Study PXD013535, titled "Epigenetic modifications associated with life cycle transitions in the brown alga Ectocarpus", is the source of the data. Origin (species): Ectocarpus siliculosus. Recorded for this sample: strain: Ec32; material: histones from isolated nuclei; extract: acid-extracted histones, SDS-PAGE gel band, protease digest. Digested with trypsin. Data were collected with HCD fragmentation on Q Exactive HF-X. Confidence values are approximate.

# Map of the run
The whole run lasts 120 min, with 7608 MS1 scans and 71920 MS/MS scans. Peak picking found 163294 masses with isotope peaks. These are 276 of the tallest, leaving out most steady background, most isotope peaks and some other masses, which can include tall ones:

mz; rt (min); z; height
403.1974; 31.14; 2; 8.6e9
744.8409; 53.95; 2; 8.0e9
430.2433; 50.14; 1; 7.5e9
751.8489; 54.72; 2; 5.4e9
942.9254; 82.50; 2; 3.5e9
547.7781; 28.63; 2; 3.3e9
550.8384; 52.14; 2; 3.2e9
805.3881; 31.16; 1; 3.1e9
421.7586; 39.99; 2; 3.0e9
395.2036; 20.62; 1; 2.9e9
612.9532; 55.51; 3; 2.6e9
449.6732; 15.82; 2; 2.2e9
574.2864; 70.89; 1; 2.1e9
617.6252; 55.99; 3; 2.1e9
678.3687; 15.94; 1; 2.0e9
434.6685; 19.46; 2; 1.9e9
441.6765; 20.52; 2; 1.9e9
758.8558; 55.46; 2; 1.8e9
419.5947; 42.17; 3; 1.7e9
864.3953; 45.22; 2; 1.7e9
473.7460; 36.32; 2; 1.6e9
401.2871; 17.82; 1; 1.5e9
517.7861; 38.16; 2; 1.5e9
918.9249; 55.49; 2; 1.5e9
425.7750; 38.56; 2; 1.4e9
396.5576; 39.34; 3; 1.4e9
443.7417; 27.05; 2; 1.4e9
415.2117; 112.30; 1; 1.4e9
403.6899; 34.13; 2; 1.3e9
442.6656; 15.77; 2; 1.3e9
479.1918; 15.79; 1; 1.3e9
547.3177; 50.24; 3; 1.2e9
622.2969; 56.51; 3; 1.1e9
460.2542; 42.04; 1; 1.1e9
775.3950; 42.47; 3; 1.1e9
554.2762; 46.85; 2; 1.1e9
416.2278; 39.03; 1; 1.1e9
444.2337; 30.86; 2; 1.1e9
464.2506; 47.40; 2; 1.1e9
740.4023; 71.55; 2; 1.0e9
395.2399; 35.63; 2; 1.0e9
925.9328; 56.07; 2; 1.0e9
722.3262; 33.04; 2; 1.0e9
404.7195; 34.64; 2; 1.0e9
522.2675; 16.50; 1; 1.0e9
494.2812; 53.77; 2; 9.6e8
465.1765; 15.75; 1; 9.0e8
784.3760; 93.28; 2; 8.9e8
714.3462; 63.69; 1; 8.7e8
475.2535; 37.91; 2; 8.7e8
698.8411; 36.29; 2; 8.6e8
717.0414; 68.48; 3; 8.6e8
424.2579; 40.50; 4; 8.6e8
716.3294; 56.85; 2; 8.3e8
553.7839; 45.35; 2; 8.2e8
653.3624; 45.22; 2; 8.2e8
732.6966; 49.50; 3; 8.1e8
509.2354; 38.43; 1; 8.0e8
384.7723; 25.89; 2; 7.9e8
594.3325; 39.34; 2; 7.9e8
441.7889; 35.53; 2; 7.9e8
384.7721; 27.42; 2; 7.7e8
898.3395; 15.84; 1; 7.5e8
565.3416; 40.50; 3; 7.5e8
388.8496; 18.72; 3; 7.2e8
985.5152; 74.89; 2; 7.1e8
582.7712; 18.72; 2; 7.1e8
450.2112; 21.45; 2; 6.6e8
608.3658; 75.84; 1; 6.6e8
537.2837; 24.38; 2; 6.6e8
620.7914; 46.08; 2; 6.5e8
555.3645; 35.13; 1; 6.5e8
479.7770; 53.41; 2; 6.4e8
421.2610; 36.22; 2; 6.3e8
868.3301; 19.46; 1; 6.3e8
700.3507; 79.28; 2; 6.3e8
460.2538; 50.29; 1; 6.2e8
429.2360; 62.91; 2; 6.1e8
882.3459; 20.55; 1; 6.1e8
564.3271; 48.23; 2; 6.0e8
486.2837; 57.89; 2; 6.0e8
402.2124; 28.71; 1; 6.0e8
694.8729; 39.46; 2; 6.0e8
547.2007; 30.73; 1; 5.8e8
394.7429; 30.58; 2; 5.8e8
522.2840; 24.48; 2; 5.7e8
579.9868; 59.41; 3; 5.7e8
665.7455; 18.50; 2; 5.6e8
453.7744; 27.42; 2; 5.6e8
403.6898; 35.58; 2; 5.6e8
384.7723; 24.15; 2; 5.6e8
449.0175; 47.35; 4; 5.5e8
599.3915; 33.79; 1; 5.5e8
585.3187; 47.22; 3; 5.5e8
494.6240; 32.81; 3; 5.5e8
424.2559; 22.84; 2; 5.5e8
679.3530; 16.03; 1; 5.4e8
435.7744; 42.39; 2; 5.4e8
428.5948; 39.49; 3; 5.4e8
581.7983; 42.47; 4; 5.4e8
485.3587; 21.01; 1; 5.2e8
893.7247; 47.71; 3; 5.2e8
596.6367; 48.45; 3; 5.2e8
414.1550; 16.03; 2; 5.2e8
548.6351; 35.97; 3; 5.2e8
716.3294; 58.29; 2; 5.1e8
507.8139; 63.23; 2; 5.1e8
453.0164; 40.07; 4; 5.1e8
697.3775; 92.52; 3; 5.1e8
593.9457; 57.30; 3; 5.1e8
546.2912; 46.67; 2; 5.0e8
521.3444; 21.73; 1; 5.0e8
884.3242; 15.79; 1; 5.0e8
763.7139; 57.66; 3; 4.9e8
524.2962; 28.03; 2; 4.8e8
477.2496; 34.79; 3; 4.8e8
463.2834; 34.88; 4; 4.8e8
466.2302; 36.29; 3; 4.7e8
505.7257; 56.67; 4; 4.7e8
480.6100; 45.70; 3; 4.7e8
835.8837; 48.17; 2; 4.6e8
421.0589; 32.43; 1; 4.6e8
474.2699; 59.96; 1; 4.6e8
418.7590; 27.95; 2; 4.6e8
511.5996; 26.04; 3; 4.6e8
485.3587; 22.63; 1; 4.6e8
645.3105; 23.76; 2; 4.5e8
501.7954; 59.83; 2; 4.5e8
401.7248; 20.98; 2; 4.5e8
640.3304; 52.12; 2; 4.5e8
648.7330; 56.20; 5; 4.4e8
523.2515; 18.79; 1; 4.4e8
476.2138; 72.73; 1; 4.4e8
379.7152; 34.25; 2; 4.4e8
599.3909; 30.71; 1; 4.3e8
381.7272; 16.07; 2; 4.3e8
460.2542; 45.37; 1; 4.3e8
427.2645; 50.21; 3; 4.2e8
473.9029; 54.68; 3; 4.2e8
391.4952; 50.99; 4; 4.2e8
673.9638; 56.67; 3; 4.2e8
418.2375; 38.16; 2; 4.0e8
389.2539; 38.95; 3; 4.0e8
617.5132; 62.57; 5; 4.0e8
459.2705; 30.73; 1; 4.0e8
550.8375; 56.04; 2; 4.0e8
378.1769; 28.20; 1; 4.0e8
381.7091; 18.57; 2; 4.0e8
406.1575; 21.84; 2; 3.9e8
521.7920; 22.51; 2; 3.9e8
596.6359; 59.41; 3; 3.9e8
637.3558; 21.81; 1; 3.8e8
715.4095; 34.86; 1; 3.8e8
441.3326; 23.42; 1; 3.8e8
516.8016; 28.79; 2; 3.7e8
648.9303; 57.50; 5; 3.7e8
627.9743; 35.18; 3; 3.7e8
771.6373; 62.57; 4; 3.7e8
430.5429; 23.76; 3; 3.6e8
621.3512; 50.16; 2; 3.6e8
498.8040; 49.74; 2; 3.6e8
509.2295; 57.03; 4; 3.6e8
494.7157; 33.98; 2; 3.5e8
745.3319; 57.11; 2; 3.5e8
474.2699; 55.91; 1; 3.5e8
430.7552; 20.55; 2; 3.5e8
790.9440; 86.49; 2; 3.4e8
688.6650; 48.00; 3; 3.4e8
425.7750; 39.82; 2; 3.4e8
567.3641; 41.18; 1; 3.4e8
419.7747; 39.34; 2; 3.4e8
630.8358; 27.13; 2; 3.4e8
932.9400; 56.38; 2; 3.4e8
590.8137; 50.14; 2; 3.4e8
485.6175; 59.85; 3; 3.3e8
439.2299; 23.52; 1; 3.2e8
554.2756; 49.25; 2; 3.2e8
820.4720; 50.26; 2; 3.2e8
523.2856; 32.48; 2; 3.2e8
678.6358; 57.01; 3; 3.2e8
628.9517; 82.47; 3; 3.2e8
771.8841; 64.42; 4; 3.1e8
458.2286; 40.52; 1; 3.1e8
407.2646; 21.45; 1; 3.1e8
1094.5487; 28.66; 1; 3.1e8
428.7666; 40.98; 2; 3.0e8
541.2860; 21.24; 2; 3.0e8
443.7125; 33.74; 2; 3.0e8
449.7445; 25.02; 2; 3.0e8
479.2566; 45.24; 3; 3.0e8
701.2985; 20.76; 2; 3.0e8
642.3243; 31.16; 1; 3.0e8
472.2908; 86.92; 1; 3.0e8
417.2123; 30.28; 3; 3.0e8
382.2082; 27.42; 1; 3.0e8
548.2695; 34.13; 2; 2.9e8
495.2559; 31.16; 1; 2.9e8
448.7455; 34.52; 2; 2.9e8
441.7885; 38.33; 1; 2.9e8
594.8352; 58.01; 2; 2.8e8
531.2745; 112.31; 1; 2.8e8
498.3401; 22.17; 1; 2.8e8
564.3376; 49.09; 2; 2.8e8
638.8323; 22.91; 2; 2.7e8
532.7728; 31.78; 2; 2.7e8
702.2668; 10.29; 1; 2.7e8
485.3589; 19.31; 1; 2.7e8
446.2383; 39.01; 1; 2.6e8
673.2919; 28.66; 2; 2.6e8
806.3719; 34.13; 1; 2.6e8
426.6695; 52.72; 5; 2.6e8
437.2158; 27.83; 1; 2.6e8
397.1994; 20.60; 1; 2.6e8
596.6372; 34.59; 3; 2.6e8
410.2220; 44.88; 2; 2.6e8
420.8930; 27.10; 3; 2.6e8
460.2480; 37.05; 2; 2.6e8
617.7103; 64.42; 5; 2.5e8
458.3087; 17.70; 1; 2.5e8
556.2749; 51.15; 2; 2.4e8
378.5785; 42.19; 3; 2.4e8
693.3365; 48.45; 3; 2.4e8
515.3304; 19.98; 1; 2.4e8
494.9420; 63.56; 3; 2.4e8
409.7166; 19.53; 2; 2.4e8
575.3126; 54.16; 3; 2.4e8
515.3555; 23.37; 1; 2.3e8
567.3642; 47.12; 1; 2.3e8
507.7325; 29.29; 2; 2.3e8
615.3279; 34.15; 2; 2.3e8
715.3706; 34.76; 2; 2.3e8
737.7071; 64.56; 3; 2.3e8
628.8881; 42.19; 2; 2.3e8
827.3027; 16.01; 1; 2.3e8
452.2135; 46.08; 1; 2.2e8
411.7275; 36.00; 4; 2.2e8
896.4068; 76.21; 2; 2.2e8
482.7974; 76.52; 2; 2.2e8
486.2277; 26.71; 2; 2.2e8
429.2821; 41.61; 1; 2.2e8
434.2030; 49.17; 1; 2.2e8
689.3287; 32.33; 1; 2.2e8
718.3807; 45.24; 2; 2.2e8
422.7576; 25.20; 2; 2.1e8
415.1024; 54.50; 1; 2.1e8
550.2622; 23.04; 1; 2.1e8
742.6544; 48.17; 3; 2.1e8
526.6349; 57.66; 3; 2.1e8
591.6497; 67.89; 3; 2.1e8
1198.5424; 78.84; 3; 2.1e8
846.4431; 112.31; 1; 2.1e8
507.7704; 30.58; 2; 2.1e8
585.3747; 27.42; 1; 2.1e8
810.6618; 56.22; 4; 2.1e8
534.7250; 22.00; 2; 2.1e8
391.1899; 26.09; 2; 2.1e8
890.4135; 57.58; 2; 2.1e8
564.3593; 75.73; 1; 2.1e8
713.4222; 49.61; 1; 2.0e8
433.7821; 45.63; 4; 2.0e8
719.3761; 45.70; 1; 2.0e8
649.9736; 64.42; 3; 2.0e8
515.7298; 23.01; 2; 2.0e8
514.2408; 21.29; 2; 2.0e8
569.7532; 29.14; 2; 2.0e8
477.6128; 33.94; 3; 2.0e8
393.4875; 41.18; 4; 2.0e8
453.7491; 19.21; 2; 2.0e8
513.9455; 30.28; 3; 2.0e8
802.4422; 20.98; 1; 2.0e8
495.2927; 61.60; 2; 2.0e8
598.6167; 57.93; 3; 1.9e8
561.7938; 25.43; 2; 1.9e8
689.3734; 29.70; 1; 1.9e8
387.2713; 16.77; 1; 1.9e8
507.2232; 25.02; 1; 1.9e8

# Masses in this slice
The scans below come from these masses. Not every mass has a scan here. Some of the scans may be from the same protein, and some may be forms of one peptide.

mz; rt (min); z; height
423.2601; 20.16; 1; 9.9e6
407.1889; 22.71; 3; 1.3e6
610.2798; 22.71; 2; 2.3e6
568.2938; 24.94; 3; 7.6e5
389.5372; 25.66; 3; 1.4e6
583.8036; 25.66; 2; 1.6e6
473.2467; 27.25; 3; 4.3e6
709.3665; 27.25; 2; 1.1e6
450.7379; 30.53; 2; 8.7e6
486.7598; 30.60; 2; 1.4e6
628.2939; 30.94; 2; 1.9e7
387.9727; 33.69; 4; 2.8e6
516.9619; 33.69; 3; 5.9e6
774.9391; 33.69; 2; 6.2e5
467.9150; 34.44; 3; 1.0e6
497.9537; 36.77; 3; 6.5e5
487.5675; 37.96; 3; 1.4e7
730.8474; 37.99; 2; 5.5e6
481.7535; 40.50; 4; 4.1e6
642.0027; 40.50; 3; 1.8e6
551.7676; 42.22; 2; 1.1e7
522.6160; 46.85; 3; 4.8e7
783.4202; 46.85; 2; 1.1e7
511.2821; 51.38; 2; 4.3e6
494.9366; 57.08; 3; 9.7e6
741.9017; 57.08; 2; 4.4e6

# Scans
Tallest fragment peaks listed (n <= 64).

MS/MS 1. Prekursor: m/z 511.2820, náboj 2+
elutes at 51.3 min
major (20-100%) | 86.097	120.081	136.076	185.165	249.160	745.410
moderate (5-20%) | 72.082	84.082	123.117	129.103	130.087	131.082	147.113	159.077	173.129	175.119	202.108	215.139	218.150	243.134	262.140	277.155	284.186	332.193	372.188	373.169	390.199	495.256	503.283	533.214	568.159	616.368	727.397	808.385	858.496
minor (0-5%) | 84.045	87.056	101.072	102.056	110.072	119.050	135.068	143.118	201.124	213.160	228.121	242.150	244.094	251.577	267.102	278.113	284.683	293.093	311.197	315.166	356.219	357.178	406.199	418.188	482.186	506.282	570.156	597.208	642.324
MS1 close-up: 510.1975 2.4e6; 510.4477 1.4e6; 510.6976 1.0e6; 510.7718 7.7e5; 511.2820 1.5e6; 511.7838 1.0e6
Putative peptide: YLEIIQDK (99%)
Protein: Uncharacterized protein (Esi_0228_0033, D7FS72)
Peak annotations:
84.045	immonium E-H2O
84.082	immonium K-NH3
86.097	immonium L/I
101.072	immonium Q
102.056	immonium E
129.103	y1-H2O
130.087	y1-NH3
136.076	immonium Y
147.113	y1
215.139	internal LE-CO
242.150	internal IQ
243.134	internal LE
244.094	internal QD
249.160	a2
262.140	y2
277.155	b2
356.219	internal LEI
357.178	internal IQD
372.188	y3-H2O
373.169	y3-NH3
390.199	y3
406.199	b3
503.283	y4
616.368	y5
727.397	y6-H2O
745.410	y6
858.496	y7

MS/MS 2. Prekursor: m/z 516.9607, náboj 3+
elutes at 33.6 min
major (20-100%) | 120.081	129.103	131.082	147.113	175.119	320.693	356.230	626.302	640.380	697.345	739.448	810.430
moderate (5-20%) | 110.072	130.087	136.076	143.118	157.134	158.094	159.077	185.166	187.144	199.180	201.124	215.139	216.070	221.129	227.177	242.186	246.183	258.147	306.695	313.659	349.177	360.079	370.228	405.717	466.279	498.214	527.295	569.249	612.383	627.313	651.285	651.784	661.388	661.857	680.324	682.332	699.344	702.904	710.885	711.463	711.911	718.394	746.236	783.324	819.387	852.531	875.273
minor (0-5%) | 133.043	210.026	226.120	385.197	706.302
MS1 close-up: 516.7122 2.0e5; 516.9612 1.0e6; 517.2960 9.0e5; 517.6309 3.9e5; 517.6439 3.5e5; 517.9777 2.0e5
Putative peptide: LLRQEVIAC[Carbamidomethyl]YRK (99%)
Protein: Uncharacterized protein (Esi_0228_0033, D7FS72)
Peak annotations:
129.103	y1-H2O
130.087	y1-NH3
133.043	immonium C(cam)
136.076	immonium Y
147.113	y1
199.180	a2
227.177	b2
313.659	y4++
320.693	b5++
349.177	y5++
370.228	b6++
405.717	y6++
466.279	y3
527.295	internal LRQE
612.383	a5
640.380	b5
661.857	y10++
680.324	y5-NH3
697.345	y5
718.394	y11++
739.448	b6
810.430	y6
852.531	b7

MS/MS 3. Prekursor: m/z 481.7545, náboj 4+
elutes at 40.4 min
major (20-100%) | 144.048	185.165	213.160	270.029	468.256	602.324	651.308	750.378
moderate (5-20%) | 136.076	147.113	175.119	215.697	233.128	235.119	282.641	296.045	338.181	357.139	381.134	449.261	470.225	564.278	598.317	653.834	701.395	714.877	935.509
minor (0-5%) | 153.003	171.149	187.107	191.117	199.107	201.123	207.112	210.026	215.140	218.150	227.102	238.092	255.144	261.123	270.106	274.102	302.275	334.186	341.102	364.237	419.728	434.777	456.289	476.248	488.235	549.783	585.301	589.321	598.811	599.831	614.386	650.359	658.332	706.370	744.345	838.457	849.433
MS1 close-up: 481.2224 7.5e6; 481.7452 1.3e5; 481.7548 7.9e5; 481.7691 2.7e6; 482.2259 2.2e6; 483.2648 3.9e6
Putative peptide: LSDATLQPYPHVPKSDR (99%)
Protein: Uncharacterized protein (Esi_0228_0033, D7FS72)
Peak annotations:
136.076	immonium Y
175.119	y1
201.123	b2
274.102	internal SDA
334.186	internal PHV
419.728	y7++
468.256	y8++
470.225	b5-H2O
488.235	b5
549.783	y9++
585.301	y5-NH3
598.317	y10++
602.324	y5
653.834	y11-NH3++
701.395	y6
838.457	y7
935.509	y8

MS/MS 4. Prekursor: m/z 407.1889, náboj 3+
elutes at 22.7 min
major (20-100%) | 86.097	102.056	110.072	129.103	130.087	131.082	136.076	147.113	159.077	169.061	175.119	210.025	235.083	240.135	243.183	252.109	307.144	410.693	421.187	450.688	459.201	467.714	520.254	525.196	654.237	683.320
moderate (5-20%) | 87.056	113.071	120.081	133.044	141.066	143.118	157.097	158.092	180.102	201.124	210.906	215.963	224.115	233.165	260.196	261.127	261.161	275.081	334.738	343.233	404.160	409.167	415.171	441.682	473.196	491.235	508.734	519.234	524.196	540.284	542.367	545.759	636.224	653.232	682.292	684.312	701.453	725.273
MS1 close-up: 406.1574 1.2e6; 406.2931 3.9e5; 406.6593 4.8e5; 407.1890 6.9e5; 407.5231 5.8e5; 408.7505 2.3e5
Putative peptide: EGVNHYVNC[Carbamidomethyl]K (99%)
Protein: Uncharacterized protein (Esi_0228_0033, D7FS72)
Peak annotations:
87.056	immonium N
102.056	a1
110.072	immonium H
129.103	y1-H2O
130.087	y1-NH3
133.044	immonium C(cam)
136.076	immonium Y
147.113	y1
157.097	internal GV
159.077	a2
169.061	b2-H2O
224.115	internal NH-CO
252.109	internal NH
275.081	internal NC[Carbamidomethyl]
307.144	y2
404.160	y3-NH3
410.693	y6++
415.171	internal NHY
421.187	y3
459.201	y7-NH3++
467.714	y7++
508.734	y8-NH3++
519.234	b5-H2O
520.254	y4
545.759	y9++
682.292	b6-H2O
683.320	y5

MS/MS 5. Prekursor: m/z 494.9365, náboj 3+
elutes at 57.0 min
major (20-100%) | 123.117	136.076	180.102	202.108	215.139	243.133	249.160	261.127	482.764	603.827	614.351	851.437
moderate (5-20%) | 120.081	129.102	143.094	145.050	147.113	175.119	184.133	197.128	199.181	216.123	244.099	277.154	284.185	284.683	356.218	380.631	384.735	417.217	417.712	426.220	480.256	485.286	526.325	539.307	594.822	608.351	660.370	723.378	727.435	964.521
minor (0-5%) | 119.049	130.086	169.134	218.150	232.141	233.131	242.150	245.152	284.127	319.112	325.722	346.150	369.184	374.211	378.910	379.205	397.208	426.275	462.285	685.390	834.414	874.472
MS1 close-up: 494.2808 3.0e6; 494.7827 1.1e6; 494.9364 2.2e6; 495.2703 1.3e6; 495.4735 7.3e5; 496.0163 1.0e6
Relative to scan 1, this peptide measures about 461.24 Da heavier. Shared peaks include scan 1's b2. Moved by the same mass: scan 1's y1 to 608.351 (y5 here), y2 to 723.378 (y6 here), y3 to 851.437 (y7 here), y4 to 964.521 (y8 here).
Putative peptide: YLEIIQDKTFGR (99%)
Protein: Uncharacterized protein (Esi_0228_0033, D7FS72)
Peak annotations:
120.081	immonium F
136.076	immonium Y
175.119	y1
215.139	internal LE-CO
232.141	y2
242.150	internal IQ
243.133	internal LE
249.160	a2
277.154	b2
356.218	internal LEI
379.205	y3
417.217	y7-H2O++
417.712	y7-NH3++
426.220	y7++
480.256	y4
482.764	y8++
539.307	y9++
594.822	y10-H2O++
603.827	y10++
608.351	y5
614.351	b5-H2O
660.370	y11++
723.378	y6
834.414	y7-NH3
851.437	y7
964.521	y8

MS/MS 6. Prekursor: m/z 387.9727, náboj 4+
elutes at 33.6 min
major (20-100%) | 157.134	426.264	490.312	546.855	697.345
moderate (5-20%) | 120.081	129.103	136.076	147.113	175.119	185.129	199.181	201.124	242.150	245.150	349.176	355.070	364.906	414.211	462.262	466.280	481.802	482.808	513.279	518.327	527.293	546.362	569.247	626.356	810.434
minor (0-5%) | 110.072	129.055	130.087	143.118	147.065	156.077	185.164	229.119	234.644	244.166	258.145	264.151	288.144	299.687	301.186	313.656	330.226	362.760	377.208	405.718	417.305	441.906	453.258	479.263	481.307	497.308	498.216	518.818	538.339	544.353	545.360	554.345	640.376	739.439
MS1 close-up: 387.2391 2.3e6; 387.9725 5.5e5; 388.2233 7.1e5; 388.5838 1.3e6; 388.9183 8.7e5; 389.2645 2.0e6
The same neutral mass as scan 2, in a different charge state and at about the same time. The peaks in common include that scan's b6, y1, y3, y4++, y5, y5++, y6 and y6++.
Putative peptide: LLRQEVIAC[Carbamidomethyl]YRK (99%)
Protein: Uncharacterized protein (Esi_0228_0033, D7FS72)
Peak annotations:
129.103	y1-H2O
130.087	y1-NH3
136.076	immonium Y
147.113	y1
199.181	a2
313.656	y4++
349.176	y5++
405.718	y6++
466.280	y3
479.263	y11+++
640.376	b5
697.345	y5
739.439	b6
810.434	y6

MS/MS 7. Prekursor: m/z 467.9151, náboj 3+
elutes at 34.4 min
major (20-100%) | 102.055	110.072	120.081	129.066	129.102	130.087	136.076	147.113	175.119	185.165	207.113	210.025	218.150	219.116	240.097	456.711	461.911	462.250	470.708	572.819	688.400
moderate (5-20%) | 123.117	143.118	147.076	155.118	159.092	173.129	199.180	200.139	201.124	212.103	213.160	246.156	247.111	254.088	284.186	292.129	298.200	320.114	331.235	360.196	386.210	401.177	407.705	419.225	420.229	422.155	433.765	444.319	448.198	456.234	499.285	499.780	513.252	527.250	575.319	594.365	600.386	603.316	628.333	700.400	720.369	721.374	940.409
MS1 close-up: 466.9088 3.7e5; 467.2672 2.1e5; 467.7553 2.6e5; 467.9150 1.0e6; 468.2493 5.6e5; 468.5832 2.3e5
Putative peptide: EQFMREHLIAK (99%)
Protein: Uncharacterized protein (Esi_0228_0033, D7FS72)
Peak annotations:
102.055	a1
110.072	immonium H
120.081	immonium F
129.102	y1-H2O
130.087	y1-NH3
147.113	y1
200.139	y2-H2O
201.124	y2-NH3
218.150	y2
240.097	b2-H2O
331.235	y3
433.765	y7++
444.319	y4
461.911	prec-H2O+++
462.250	prec-H2O+++ isotope
470.708	b7-H2O++
499.285	y8++
527.250	b8-H2O++
572.819	y9++
628.333	y10-NH3++
940.409	b7-H2O

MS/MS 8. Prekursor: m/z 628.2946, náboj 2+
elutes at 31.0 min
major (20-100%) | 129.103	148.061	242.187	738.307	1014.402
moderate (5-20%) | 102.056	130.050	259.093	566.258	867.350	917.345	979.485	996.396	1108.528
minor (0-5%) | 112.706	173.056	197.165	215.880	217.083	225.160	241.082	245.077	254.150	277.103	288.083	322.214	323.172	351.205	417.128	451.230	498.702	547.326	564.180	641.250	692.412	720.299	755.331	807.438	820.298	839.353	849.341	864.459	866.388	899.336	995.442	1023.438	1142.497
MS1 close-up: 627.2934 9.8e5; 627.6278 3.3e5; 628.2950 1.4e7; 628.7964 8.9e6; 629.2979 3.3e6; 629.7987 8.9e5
Putative peptide: LKPPGAGADGDEE (99%)
Protein: Uncharacterized protein (Esi_0228_0033, D7FS72)
Peak annotations:
102.056	immonium E
130.050	y1-H2O
148.061	y1
173.056	internal DG
217.083	internal DE-CO
225.160	b2-NH3
242.187	b2
245.077	internal DE
259.093	y2-H2O
277.103	y2
288.083	internal DGD
322.214	b3-NH3
323.172	internal PPGA
417.128	internal DGDE
451.230	internal PPGAGA
547.326	b6-NH3
564.180	y5
692.412	b8
807.438	b9
820.298	y9
864.459	b10
899.336	y10-H2O
917.345	y10
979.485	b11
996.396	y11-H2O
1014.402	y11
1108.528	b12
1142.497	y12

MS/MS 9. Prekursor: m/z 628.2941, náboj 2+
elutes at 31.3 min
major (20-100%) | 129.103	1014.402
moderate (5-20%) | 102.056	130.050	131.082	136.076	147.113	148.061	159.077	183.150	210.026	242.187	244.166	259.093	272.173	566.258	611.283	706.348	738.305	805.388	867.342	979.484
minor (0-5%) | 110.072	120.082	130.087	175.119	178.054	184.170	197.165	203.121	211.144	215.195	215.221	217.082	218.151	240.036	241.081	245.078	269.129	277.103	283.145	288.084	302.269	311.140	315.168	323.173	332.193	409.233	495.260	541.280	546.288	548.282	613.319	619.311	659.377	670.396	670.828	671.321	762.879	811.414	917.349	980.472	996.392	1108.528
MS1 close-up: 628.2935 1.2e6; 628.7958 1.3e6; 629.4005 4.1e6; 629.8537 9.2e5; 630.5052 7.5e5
The same precursor as scan 8 and at about the same time. The peaks in common include scan 8's b2, b11, b12, y1, y2, y10 and y11.
Putative peptide: LKPPGAGADGDEE (90%)
Protein: Uncharacterized protein (Esi_0228_0033, D7FS72)
Peak annotations:
102.056	immonium E
130.050	y1-H2O
148.061	y1
242.187	b2
259.093	y2-H2O
277.103	y2
288.084	internal DGD
323.173	internal PPGA
917.349	y10
979.484	b11
996.392	y11-H2O
1014.402	y11
1108.528	b12

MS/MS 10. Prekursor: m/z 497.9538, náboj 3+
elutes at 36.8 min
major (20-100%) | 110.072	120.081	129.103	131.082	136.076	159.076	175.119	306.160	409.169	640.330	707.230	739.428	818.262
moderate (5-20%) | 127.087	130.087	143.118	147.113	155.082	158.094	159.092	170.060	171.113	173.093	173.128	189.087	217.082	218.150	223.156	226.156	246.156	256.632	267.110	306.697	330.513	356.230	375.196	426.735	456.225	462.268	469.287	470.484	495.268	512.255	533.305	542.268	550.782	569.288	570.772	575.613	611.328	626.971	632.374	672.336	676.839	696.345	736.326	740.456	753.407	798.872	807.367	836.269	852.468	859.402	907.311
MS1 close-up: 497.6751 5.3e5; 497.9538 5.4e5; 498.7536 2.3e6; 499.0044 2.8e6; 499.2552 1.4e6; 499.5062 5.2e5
Relative to scan 2, the neutral mass is about 57.02 Da lighter. Shared peaks include that scan's y1. Moved by the same mass: that scan's y5 to 640.330, y6 to 753.407.
Putative peptide: LLRQEVIACYRK (85%)
Protein: Uncharacterized protein (Esi_0228_0033, D7FS72)
Peak annotations:
129.103	y1-H2O
130.087	y1-NH3
136.076	immonium Y
147.113	y1
426.735	y7++
569.288	y4
640.330	y5
753.407	y6
852.468	y7

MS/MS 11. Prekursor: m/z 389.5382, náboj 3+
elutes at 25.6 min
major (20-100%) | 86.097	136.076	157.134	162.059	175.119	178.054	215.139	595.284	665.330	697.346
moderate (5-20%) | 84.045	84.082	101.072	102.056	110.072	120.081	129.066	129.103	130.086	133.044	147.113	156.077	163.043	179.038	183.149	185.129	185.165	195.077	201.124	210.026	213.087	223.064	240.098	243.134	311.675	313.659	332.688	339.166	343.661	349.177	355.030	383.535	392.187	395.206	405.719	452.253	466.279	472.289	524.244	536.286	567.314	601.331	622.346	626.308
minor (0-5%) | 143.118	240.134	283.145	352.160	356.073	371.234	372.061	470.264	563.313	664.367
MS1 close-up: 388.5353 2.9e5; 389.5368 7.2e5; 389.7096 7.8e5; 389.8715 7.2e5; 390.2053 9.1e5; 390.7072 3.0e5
Against scan 2, this peptide measures about 382.27 Da lighter. Shared peaks include that scan's y1, y3, y4++, y5, y5++ and y6++. Moved by the same mass: scan 2's b7 to 470.264 (b4 here).
Putative peptide: QEVIAC[Carbamidomethyl]YRK (99%)
Protein: Uncharacterized protein (Esi_0228_0033, D7FS72)
Peak annotations:
84.045	immonium E-H2O
84.082	immonium K-NH3
86.097	immonium L/I
101.072	a1
102.056	immonium E
129.103	y1-H2O
130.086	y1-NH3
133.044	immonium C(cam)
136.076	immonium Y
147.113	y1
240.098	b2-H2O
313.659	y4++
339.166	b3-H2O
349.177	y5++
383.535	prec-H2O+++
405.719	y6++
452.253	b4-H2O
466.279	y3
470.264	b4
626.308	y4
697.346	y5

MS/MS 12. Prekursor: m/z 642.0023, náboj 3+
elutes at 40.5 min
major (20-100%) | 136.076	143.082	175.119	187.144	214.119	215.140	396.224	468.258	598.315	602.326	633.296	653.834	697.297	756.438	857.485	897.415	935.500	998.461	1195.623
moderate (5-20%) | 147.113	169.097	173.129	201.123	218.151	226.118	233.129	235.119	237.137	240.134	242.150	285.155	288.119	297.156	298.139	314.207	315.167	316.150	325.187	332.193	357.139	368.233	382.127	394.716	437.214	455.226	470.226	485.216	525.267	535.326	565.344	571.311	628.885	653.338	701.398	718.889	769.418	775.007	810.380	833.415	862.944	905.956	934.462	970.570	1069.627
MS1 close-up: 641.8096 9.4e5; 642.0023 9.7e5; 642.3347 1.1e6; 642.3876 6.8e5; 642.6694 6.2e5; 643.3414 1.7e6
Same neutral mass as scan 3, in a different charge state and at about the same time. Recurring here: scan 3's b2, y1, y5, y6, y8, y8++ and y10++.
Putative peptide: LSDATLQPYPHVPKSDR (99%)
Protein: Uncharacterized protein (Esi_0228_0033, D7FS72)
Peak annotations:
136.076	immonium Y
173.129	a2
175.119	y1
201.123	b2
288.119	internal DAT
298.139	b3-H2O
316.150	b3
468.258	y8++
470.226	b5-H2O
598.315	y10++
602.326	y5
653.834	y11-NH3++
701.398	y6
718.889	y12++
769.418	y13++
905.956	y16++
935.500	y8
1195.623	y10
Apparently also in the isolation window: AAAATSIPDM[Oxidation]YR, charge 2, m/z 641.81; its peaks: b2 143.082, b3 214.119, b4 285.155, y3 485.216, y5 697.297, y6 810.380, y7 897.415, y8 998.461

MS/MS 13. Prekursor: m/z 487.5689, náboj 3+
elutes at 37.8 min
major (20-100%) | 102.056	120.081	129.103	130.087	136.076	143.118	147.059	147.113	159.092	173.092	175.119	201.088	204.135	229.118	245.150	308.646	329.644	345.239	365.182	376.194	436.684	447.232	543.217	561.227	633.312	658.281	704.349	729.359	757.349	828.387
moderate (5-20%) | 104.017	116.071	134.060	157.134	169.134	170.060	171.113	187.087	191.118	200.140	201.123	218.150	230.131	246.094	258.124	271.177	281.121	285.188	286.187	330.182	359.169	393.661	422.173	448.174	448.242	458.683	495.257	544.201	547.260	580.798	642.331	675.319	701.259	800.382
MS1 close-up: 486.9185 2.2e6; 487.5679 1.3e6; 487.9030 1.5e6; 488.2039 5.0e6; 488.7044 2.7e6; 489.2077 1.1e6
Putative peptide: SDRSDPVAWANSR (99%)
Protein: Uncharacterized protein (Esi_0228_0033, D7FS72)
Peak annotations:
143.118	internal VA-CO
159.092	immonium W
171.113	internal VA
175.119	y1
230.131	internal AW-CO
258.124	internal AW
308.646	y5-NH3++
329.644	b6++
359.169	b3
376.194	y3
447.232	y4
543.217	b5-H2O
544.201	b5-NH3
561.227	b5
633.312	y5
658.281	b6
704.349	y6
729.359	a7
757.349	b7
828.387	b8

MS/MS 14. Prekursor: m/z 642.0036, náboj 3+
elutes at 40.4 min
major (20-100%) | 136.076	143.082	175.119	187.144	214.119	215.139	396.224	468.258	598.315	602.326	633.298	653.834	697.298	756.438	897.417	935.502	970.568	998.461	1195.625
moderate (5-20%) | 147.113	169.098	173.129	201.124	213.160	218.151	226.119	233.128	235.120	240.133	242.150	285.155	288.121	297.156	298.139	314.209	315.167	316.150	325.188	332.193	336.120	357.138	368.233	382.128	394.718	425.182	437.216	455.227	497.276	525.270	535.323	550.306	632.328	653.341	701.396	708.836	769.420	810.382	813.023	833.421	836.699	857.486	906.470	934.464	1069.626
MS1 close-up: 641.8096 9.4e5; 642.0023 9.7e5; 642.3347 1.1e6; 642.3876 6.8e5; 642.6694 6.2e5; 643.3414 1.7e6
The same neutral mass as scan 3, at another charge and at about the same time. Shared peaks include scan 3's b2, y1, y5, y6, y8, y8++ and y10++.
Putative peptide: LSDATLQPYPHVPKSDR (99%)
Protein: Uncharacterized protein (Esi_0228_0033, D7FS72)
Peak annotations:
136.076	immonium Y
173.129	a2
175.119	y1
201.124	b2
288.121	internal DAT
298.139	b3-H2O
316.150	b3
468.258	y8++
598.315	y10++
602.326	y5
653.341	y11-H2O++
653.834	y11-NH3++
701.396	y6
935.502	y8
1195.625	y10
Apparently also in the isolation window: AAAATSIPDM[Oxidation]YR, charge 2, m/z 641.81; its peaks: b2 143.082, b3 214.119, b4 285.155, y5 697.298, y6 810.382, y7 897.417, y8 998.461

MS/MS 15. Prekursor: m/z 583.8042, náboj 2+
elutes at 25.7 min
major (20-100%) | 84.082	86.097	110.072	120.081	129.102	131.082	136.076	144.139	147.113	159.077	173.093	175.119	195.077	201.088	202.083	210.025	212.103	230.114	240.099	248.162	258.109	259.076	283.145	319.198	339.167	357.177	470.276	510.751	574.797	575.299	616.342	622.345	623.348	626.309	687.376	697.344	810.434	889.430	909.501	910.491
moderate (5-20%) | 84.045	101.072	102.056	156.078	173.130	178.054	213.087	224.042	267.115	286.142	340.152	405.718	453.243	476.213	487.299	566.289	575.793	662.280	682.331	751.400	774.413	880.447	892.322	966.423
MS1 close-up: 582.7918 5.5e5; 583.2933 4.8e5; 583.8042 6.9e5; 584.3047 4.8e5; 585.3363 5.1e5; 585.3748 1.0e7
The same neutral mass as scan 11, at another charge and at about the same time. The peaks in common include that scan's y1, y4, y5 and y6++.
Putative peptide: QEVIAC[Carbamidomethyl]YRK (99%)
Protein: Uncharacterized protein (Esi_0228_0033, D7FS72)
Peak annotations:
84.045	immonium E-H2O
84.082	immonium K-NH3
86.097	immonium L/I
101.072	a1
102.056	immonium E
129.102	y1-H2O
136.076	immonium Y
147.113	y1
230.114	a2
240.099	b2-H2O
258.109	b2
339.167	b3-H2O
340.152	b3-NH3
357.177	b3
405.718	y6++
510.751	b8++
574.797	prec-H2O++
575.299	prec-H2O++ isotope
626.309	y4
697.344	y5
810.434	y6
909.501	y7

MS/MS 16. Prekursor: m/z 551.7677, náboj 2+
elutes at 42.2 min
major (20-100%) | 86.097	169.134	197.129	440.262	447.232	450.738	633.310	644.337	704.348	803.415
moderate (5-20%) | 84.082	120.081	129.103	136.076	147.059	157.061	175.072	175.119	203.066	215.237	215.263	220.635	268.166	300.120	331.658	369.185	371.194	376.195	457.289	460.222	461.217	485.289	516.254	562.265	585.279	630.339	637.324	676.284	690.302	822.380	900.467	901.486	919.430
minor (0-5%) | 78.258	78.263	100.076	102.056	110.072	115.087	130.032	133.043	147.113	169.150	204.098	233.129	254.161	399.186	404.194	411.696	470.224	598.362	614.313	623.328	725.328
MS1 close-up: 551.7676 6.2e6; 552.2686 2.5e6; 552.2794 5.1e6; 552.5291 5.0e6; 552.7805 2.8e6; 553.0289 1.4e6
Against scan 13, this peptide measures about 358.16 Da lighter. Recurring here: scan 13's y1, y3, y4, y5 and y6. Shifted by that mass: scan 13's b5 to 203.066 (b2 here), b6 to 300.120 (b3 here), b7 to 399.186 (b4 here), b8 to 470.224 (b5 here).
Putative peptide: SDPVAWANSR (99%)
Protein: Uncharacterized protein (Esi_0228_0033, D7FS72)
Peak annotations:
175.072	a2
175.119	y1
203.066	b2
268.166	internal PVA
300.120	b3
371.194	a4
376.195	y3
399.186	b4
447.232	y4
450.738	y8++
470.224	b5
633.310	y5
704.348	y6
803.415	y7
900.467	y8

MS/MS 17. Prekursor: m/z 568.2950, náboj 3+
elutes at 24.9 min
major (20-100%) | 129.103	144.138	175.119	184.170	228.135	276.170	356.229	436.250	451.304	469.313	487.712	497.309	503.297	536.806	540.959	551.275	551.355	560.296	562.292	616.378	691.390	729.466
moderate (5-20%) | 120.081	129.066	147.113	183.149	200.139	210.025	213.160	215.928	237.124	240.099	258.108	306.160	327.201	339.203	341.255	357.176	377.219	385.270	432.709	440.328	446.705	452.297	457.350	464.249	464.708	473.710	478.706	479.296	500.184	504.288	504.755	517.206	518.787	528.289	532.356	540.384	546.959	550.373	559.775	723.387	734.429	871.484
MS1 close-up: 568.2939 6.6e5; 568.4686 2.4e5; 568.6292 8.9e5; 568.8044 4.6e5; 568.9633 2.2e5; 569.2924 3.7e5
Putative peptide: EQFM[Oxidation]REHLIAKER (90%)
Protein: Uncharacterized protein (Esi_0228_0033, D7FS72)
Peak annotations:
120.081	immonium F
175.119	y1
240.099	b2-H2O
258.108	b2
356.229	y6-H2O++
478.706	b7-H2O++
487.712	b7++
503.297	y4
546.959	prec-CH4SO+++
562.292	prec-H2O+++
616.378	y5
691.390	y11-CH4SO++
723.387	y11++
729.466	y6

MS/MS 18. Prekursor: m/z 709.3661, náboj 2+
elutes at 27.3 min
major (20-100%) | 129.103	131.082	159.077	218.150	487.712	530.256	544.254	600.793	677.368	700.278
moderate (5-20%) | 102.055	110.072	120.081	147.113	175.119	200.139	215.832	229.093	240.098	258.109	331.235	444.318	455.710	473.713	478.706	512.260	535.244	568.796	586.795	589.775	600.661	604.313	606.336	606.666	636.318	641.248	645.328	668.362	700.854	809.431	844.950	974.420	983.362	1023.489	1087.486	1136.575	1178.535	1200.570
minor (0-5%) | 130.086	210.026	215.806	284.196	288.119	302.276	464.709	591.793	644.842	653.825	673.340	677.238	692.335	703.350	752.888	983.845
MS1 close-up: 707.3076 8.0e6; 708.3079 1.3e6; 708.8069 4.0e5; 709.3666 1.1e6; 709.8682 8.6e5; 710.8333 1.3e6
Compared with scan 7, this peptide measures about 15.99 Da heavier. Recurring here: that scan's y1, y2, y3 and y4.
Putative peptide: EQFM[Oxidation]REHLIAK (99%)
Protein: Uncharacterized protein (Esi_0228_0033, D7FS72)
Peak annotations:
102.055	a1
110.072	immonium H
120.081	immonium F
129.103	y1-H2O
130.086	y1-NH3
147.113	y1
200.139	y2-H2O
218.150	y2
240.098	b2-H2O
258.109	b2
331.235	y3
444.318	y4
478.706	b7-H2O++
487.712	b7++
535.244	b8-H2O++
544.254	b8++
591.793	b9-H2O++
600.793	b9++
636.318	b10++
644.842	y10++
677.368	prec-CH4SO++
700.854	prec-NH3++
974.420	b7
1087.486	b8
1200.570	b9

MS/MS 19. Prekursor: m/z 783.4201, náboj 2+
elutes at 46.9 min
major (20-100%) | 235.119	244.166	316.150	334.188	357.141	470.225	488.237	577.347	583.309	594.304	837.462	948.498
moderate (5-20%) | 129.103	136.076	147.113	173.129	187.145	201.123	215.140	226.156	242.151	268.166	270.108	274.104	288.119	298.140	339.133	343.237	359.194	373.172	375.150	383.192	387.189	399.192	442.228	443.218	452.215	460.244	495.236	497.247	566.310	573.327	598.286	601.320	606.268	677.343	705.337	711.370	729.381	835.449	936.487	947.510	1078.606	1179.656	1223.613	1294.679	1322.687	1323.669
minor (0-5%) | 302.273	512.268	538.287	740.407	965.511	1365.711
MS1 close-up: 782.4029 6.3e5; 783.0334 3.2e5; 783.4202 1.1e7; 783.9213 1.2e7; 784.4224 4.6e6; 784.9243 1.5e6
Relative to scan 12, the neutral mass is about 358.16 Da lighter. Recurring here: scan 12's b2 and b3. Moved by the same mass: scan 12's y5 to 244.166 (y2 here), y6 to 343.237 (y3 here), y8 to 577.347 (y5 here), y10 to 837.462 (y7 here).
Putative peptide: LSDATLQPYPHVPK (99%)
Protein: Uncharacterized protein (Esi_0228_0033, D7FS72)
Peak annotations:
129.103	y1-H2O
136.076	immonium Y
147.113	y1
173.129	a2
187.145	internal TL-CO
201.123	b2
215.140	internal TL
226.156	y2-H2O
235.119	internal PH
242.151	internal LQ
244.166	y2
270.108	internal DAT-H2O
274.104	internal SDA
288.119	internal DAT
298.140	b3-H2O
316.150	b3
334.188	internal PHV
343.237	y3
359.194	a4
375.150	internal SDAT
387.189	b4
460.244	a5
470.225	b5-H2O
488.237	b5
495.236	internal PYPH
573.327	a6
577.347	y5
583.309	b6-H2O
594.304	internal PYPHV
601.320	b6
711.370	b7-H2O
729.381	b7
740.407	y6
837.462	y7
948.498	y8-NH3
965.511	y8
1078.606	y9
1179.656	y10
1223.613	b11
1294.679	a12
1322.687	b12
1365.711	y12

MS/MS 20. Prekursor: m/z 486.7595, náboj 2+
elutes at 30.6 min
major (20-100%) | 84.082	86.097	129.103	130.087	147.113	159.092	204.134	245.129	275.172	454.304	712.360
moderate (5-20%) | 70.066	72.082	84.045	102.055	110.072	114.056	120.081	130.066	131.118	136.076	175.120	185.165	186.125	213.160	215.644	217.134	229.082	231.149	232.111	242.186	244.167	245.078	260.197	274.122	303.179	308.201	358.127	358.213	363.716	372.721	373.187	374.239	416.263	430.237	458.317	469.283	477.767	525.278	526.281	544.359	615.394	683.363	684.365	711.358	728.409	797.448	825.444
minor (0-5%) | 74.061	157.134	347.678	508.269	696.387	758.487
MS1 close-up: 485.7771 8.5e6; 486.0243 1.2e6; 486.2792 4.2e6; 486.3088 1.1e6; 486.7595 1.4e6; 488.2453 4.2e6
Putative peptide: [Acetyl]-ADEAKLGAR (99%)
Protein: Uncharacterized protein (Esi_0228_0033, D7FS72)
Peak annotations:
84.045	immonium E-H2O
84.082	immonium K-NH3
86.097	immonium L/I
102.055	immonium E
114.056	b1
175.120	y1
229.082	b2
303.179	y3
308.201	y6++
358.127	b3
363.716	y7-H2O++
372.721	y7++
416.263	y4
430.237	y8++
544.359	y5
615.394	y6

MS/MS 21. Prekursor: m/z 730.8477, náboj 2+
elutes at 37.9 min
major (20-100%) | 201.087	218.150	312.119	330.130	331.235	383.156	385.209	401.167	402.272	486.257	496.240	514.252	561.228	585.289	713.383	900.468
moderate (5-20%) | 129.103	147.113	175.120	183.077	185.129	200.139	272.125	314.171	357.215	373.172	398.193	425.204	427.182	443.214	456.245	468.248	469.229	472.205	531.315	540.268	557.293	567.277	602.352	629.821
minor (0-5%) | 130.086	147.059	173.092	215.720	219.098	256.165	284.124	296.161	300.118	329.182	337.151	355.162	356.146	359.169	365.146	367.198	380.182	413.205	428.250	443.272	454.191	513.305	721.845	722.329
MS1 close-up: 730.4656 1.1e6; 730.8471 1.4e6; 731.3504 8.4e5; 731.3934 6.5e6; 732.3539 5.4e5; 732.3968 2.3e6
The same neutral mass as scan 13, at another charge and at about the same time. Shared peaks include that scan's b3, b5 and y1.
Putative peptide: SDRSDPVAWANSR (90%)
Protein: Uncharacterized protein (Esi_0228_0033, D7FS72)
Peak annotations:
175.120	y1
359.169	b3
561.228	b5
629.821	y11++
721.845	prec-H2O++
722.329	prec-NH3++
900.468	y8

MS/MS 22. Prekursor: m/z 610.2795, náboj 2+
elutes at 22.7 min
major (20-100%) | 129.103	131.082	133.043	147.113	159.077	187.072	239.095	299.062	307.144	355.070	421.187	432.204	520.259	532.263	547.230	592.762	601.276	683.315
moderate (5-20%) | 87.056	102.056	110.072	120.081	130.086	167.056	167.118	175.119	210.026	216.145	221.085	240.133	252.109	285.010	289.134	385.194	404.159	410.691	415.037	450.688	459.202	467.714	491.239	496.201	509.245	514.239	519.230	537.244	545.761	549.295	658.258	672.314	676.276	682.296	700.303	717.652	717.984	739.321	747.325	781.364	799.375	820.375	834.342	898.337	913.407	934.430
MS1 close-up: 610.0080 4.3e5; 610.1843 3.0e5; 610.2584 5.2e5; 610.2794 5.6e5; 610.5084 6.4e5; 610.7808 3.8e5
Same neutral mass as scan 4, at another charge and at about the same time. Shared peaks include scan 4's y1, y2, y3, y4, y5, y6++, y7++ and y9++.
Putative peptide: EGVNHYVNC[Carbamidomethyl]K (99%)
Protein: Uncharacterized protein (Esi_0228_0033, D7FS72)
Peak annotations:
87.056	immonium N
102.056	a1
110.072	immonium H
129.103	y1-H2O
130.086	y1-NH3
133.043	immonium C(cam)
147.113	y1
159.077	a2
187.072	b2
252.109	internal NH
289.134	y2-H2O
307.144	y2
404.159	y3-NH3
410.691	y6++
421.187	y3
459.202	y7-NH3++
467.714	y7++
509.245	a5
514.239	internal VNHY
519.230	b5-H2O
520.259	y4
537.244	b5
545.761	y9++
601.276	prec-H2O++
672.314	a6
682.296	b6-H2O
683.315	y5
700.303	b6
781.364	b7-H2O
799.375	b7
820.375	y6
913.407	b8
934.430	y7

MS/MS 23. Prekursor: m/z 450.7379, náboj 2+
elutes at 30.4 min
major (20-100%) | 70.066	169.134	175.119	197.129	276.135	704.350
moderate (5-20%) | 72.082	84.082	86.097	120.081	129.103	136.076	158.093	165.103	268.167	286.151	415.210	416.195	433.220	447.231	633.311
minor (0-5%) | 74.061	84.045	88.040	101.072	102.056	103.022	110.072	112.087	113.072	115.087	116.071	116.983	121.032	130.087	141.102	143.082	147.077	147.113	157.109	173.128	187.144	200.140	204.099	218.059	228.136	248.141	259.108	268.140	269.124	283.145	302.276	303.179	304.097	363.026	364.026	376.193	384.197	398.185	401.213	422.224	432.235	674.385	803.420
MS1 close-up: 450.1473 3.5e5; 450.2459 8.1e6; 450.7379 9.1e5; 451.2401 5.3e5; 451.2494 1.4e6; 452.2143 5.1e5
Against scan 16, the neutral mass is about 202.06 Da lighter. Shared peaks include scan 16's y1, y3, y4, y5, y6 and y7. Shifted by that mass: scan 16's b4 to 197.129 (b2 here), b5 to 268.167 (b3 here).
Putative peptide: PVAWANSR (99%)
Protein: Uncharacterized protein (Esi_0228_0033, D7FS72)
Peak annotations:
70.066	immonium P
72.082	immonium V
112.087	immonium R-NH3
157.109	y1-H2O
158.093	y1-NH3
169.134	a2
175.119	y1
197.129	b2
268.167	b3
376.193	y3
447.231	y4
633.311	y5
704.350	y6
803.420	y7

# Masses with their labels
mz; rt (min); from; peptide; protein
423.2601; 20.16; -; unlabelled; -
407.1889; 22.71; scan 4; EGVNHYVNC[Carbamidomethyl]K; Uncharacterized protein (D7FS72)
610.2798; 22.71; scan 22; EGVNHYVNC[Carbamidomethyl]K; Uncharacterized protein (D7FS72)
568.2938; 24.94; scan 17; EQFM[Oxidation]REHLIAKER; Uncharacterized protein (D7FS72)
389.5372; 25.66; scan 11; QEVIAC[Carbamidomethyl]YRK; Uncharacterized protein (D7FS72)
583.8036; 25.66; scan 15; QEVIAC[Carbamidomethyl]YRK; Uncharacterized protein (D7FS72)
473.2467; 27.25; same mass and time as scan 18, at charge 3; EQFM[Oxidation]REHLIAK; Uncharacterized protein (D7FS72)
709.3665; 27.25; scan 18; EQFM[Oxidation]REHLIAK; Uncharacterized protein (D7FS72)
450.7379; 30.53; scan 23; PVAWANSR; Uncharacterized protein (D7FS72)
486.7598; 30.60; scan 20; [Acetyl]-ADEAKLGAR; Uncharacterized protein (D7FS72)
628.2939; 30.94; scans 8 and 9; LKPPGAGADGDEE; Uncharacterized protein (D7FS72)
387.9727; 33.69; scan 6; LLRQEVIAC[Carbamidomethyl]YRK; Uncharacterized protein (D7FS72)
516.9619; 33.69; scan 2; LLRQEVIAC[Carbamidomethyl]YRK; Uncharacterized protein (D7FS72)
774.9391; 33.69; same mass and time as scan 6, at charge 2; LLRQEVIAC[Carbamidomethyl]YRK; Uncharacterized protein (D7FS72)
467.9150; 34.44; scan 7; EQFMREHLIAK; Uncharacterized protein (D7FS72)
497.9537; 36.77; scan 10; LLRQEVIACYRK; Uncharacterized protein (D7FS72)
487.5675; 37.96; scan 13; SDRSDPVAWANSR; Uncharacterized protein (D7FS72)
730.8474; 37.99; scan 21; SDRSDPVAWANSR; Uncharacterized protein (D7FS72)
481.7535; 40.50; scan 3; LSDATLQPYPHVPKSDR; Uncharacterized protein (D7FS72)
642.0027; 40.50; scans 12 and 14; LSDATLQPYPHVPKSDR; Uncharacterized protein (D7FS72)
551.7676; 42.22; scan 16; SDPVAWANSR; Uncharacterized protein (D7FS72)
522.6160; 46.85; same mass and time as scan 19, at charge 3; LSDATLQPYPHVPK; Uncharacterized protein (D7FS72)
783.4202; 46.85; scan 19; LSDATLQPYPHVPK; Uncharacterized protein (D7FS72)
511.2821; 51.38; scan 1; YLEIIQDK; Uncharacterized protein (D7FS72)
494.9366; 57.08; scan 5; YLEIIQDKTFGR; Uncharacterized protein (D7FS72)
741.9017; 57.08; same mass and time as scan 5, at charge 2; YLEIIQDKTFGR; Uncharacterized protein (D7FS72)

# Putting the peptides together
- Scans 1, 2, 3, 4, 5, 6, 7, 8, 9, 10, 11, 12, 13, 14, 15, 16, 17, 18, 19, 20, 21, 22 and 23: 14 peptides of Uncharacterized protein (Esi_0228_0033, D7FS72). These scans cover residues 2-50, 53-74 and 80-104 of its 104 residues.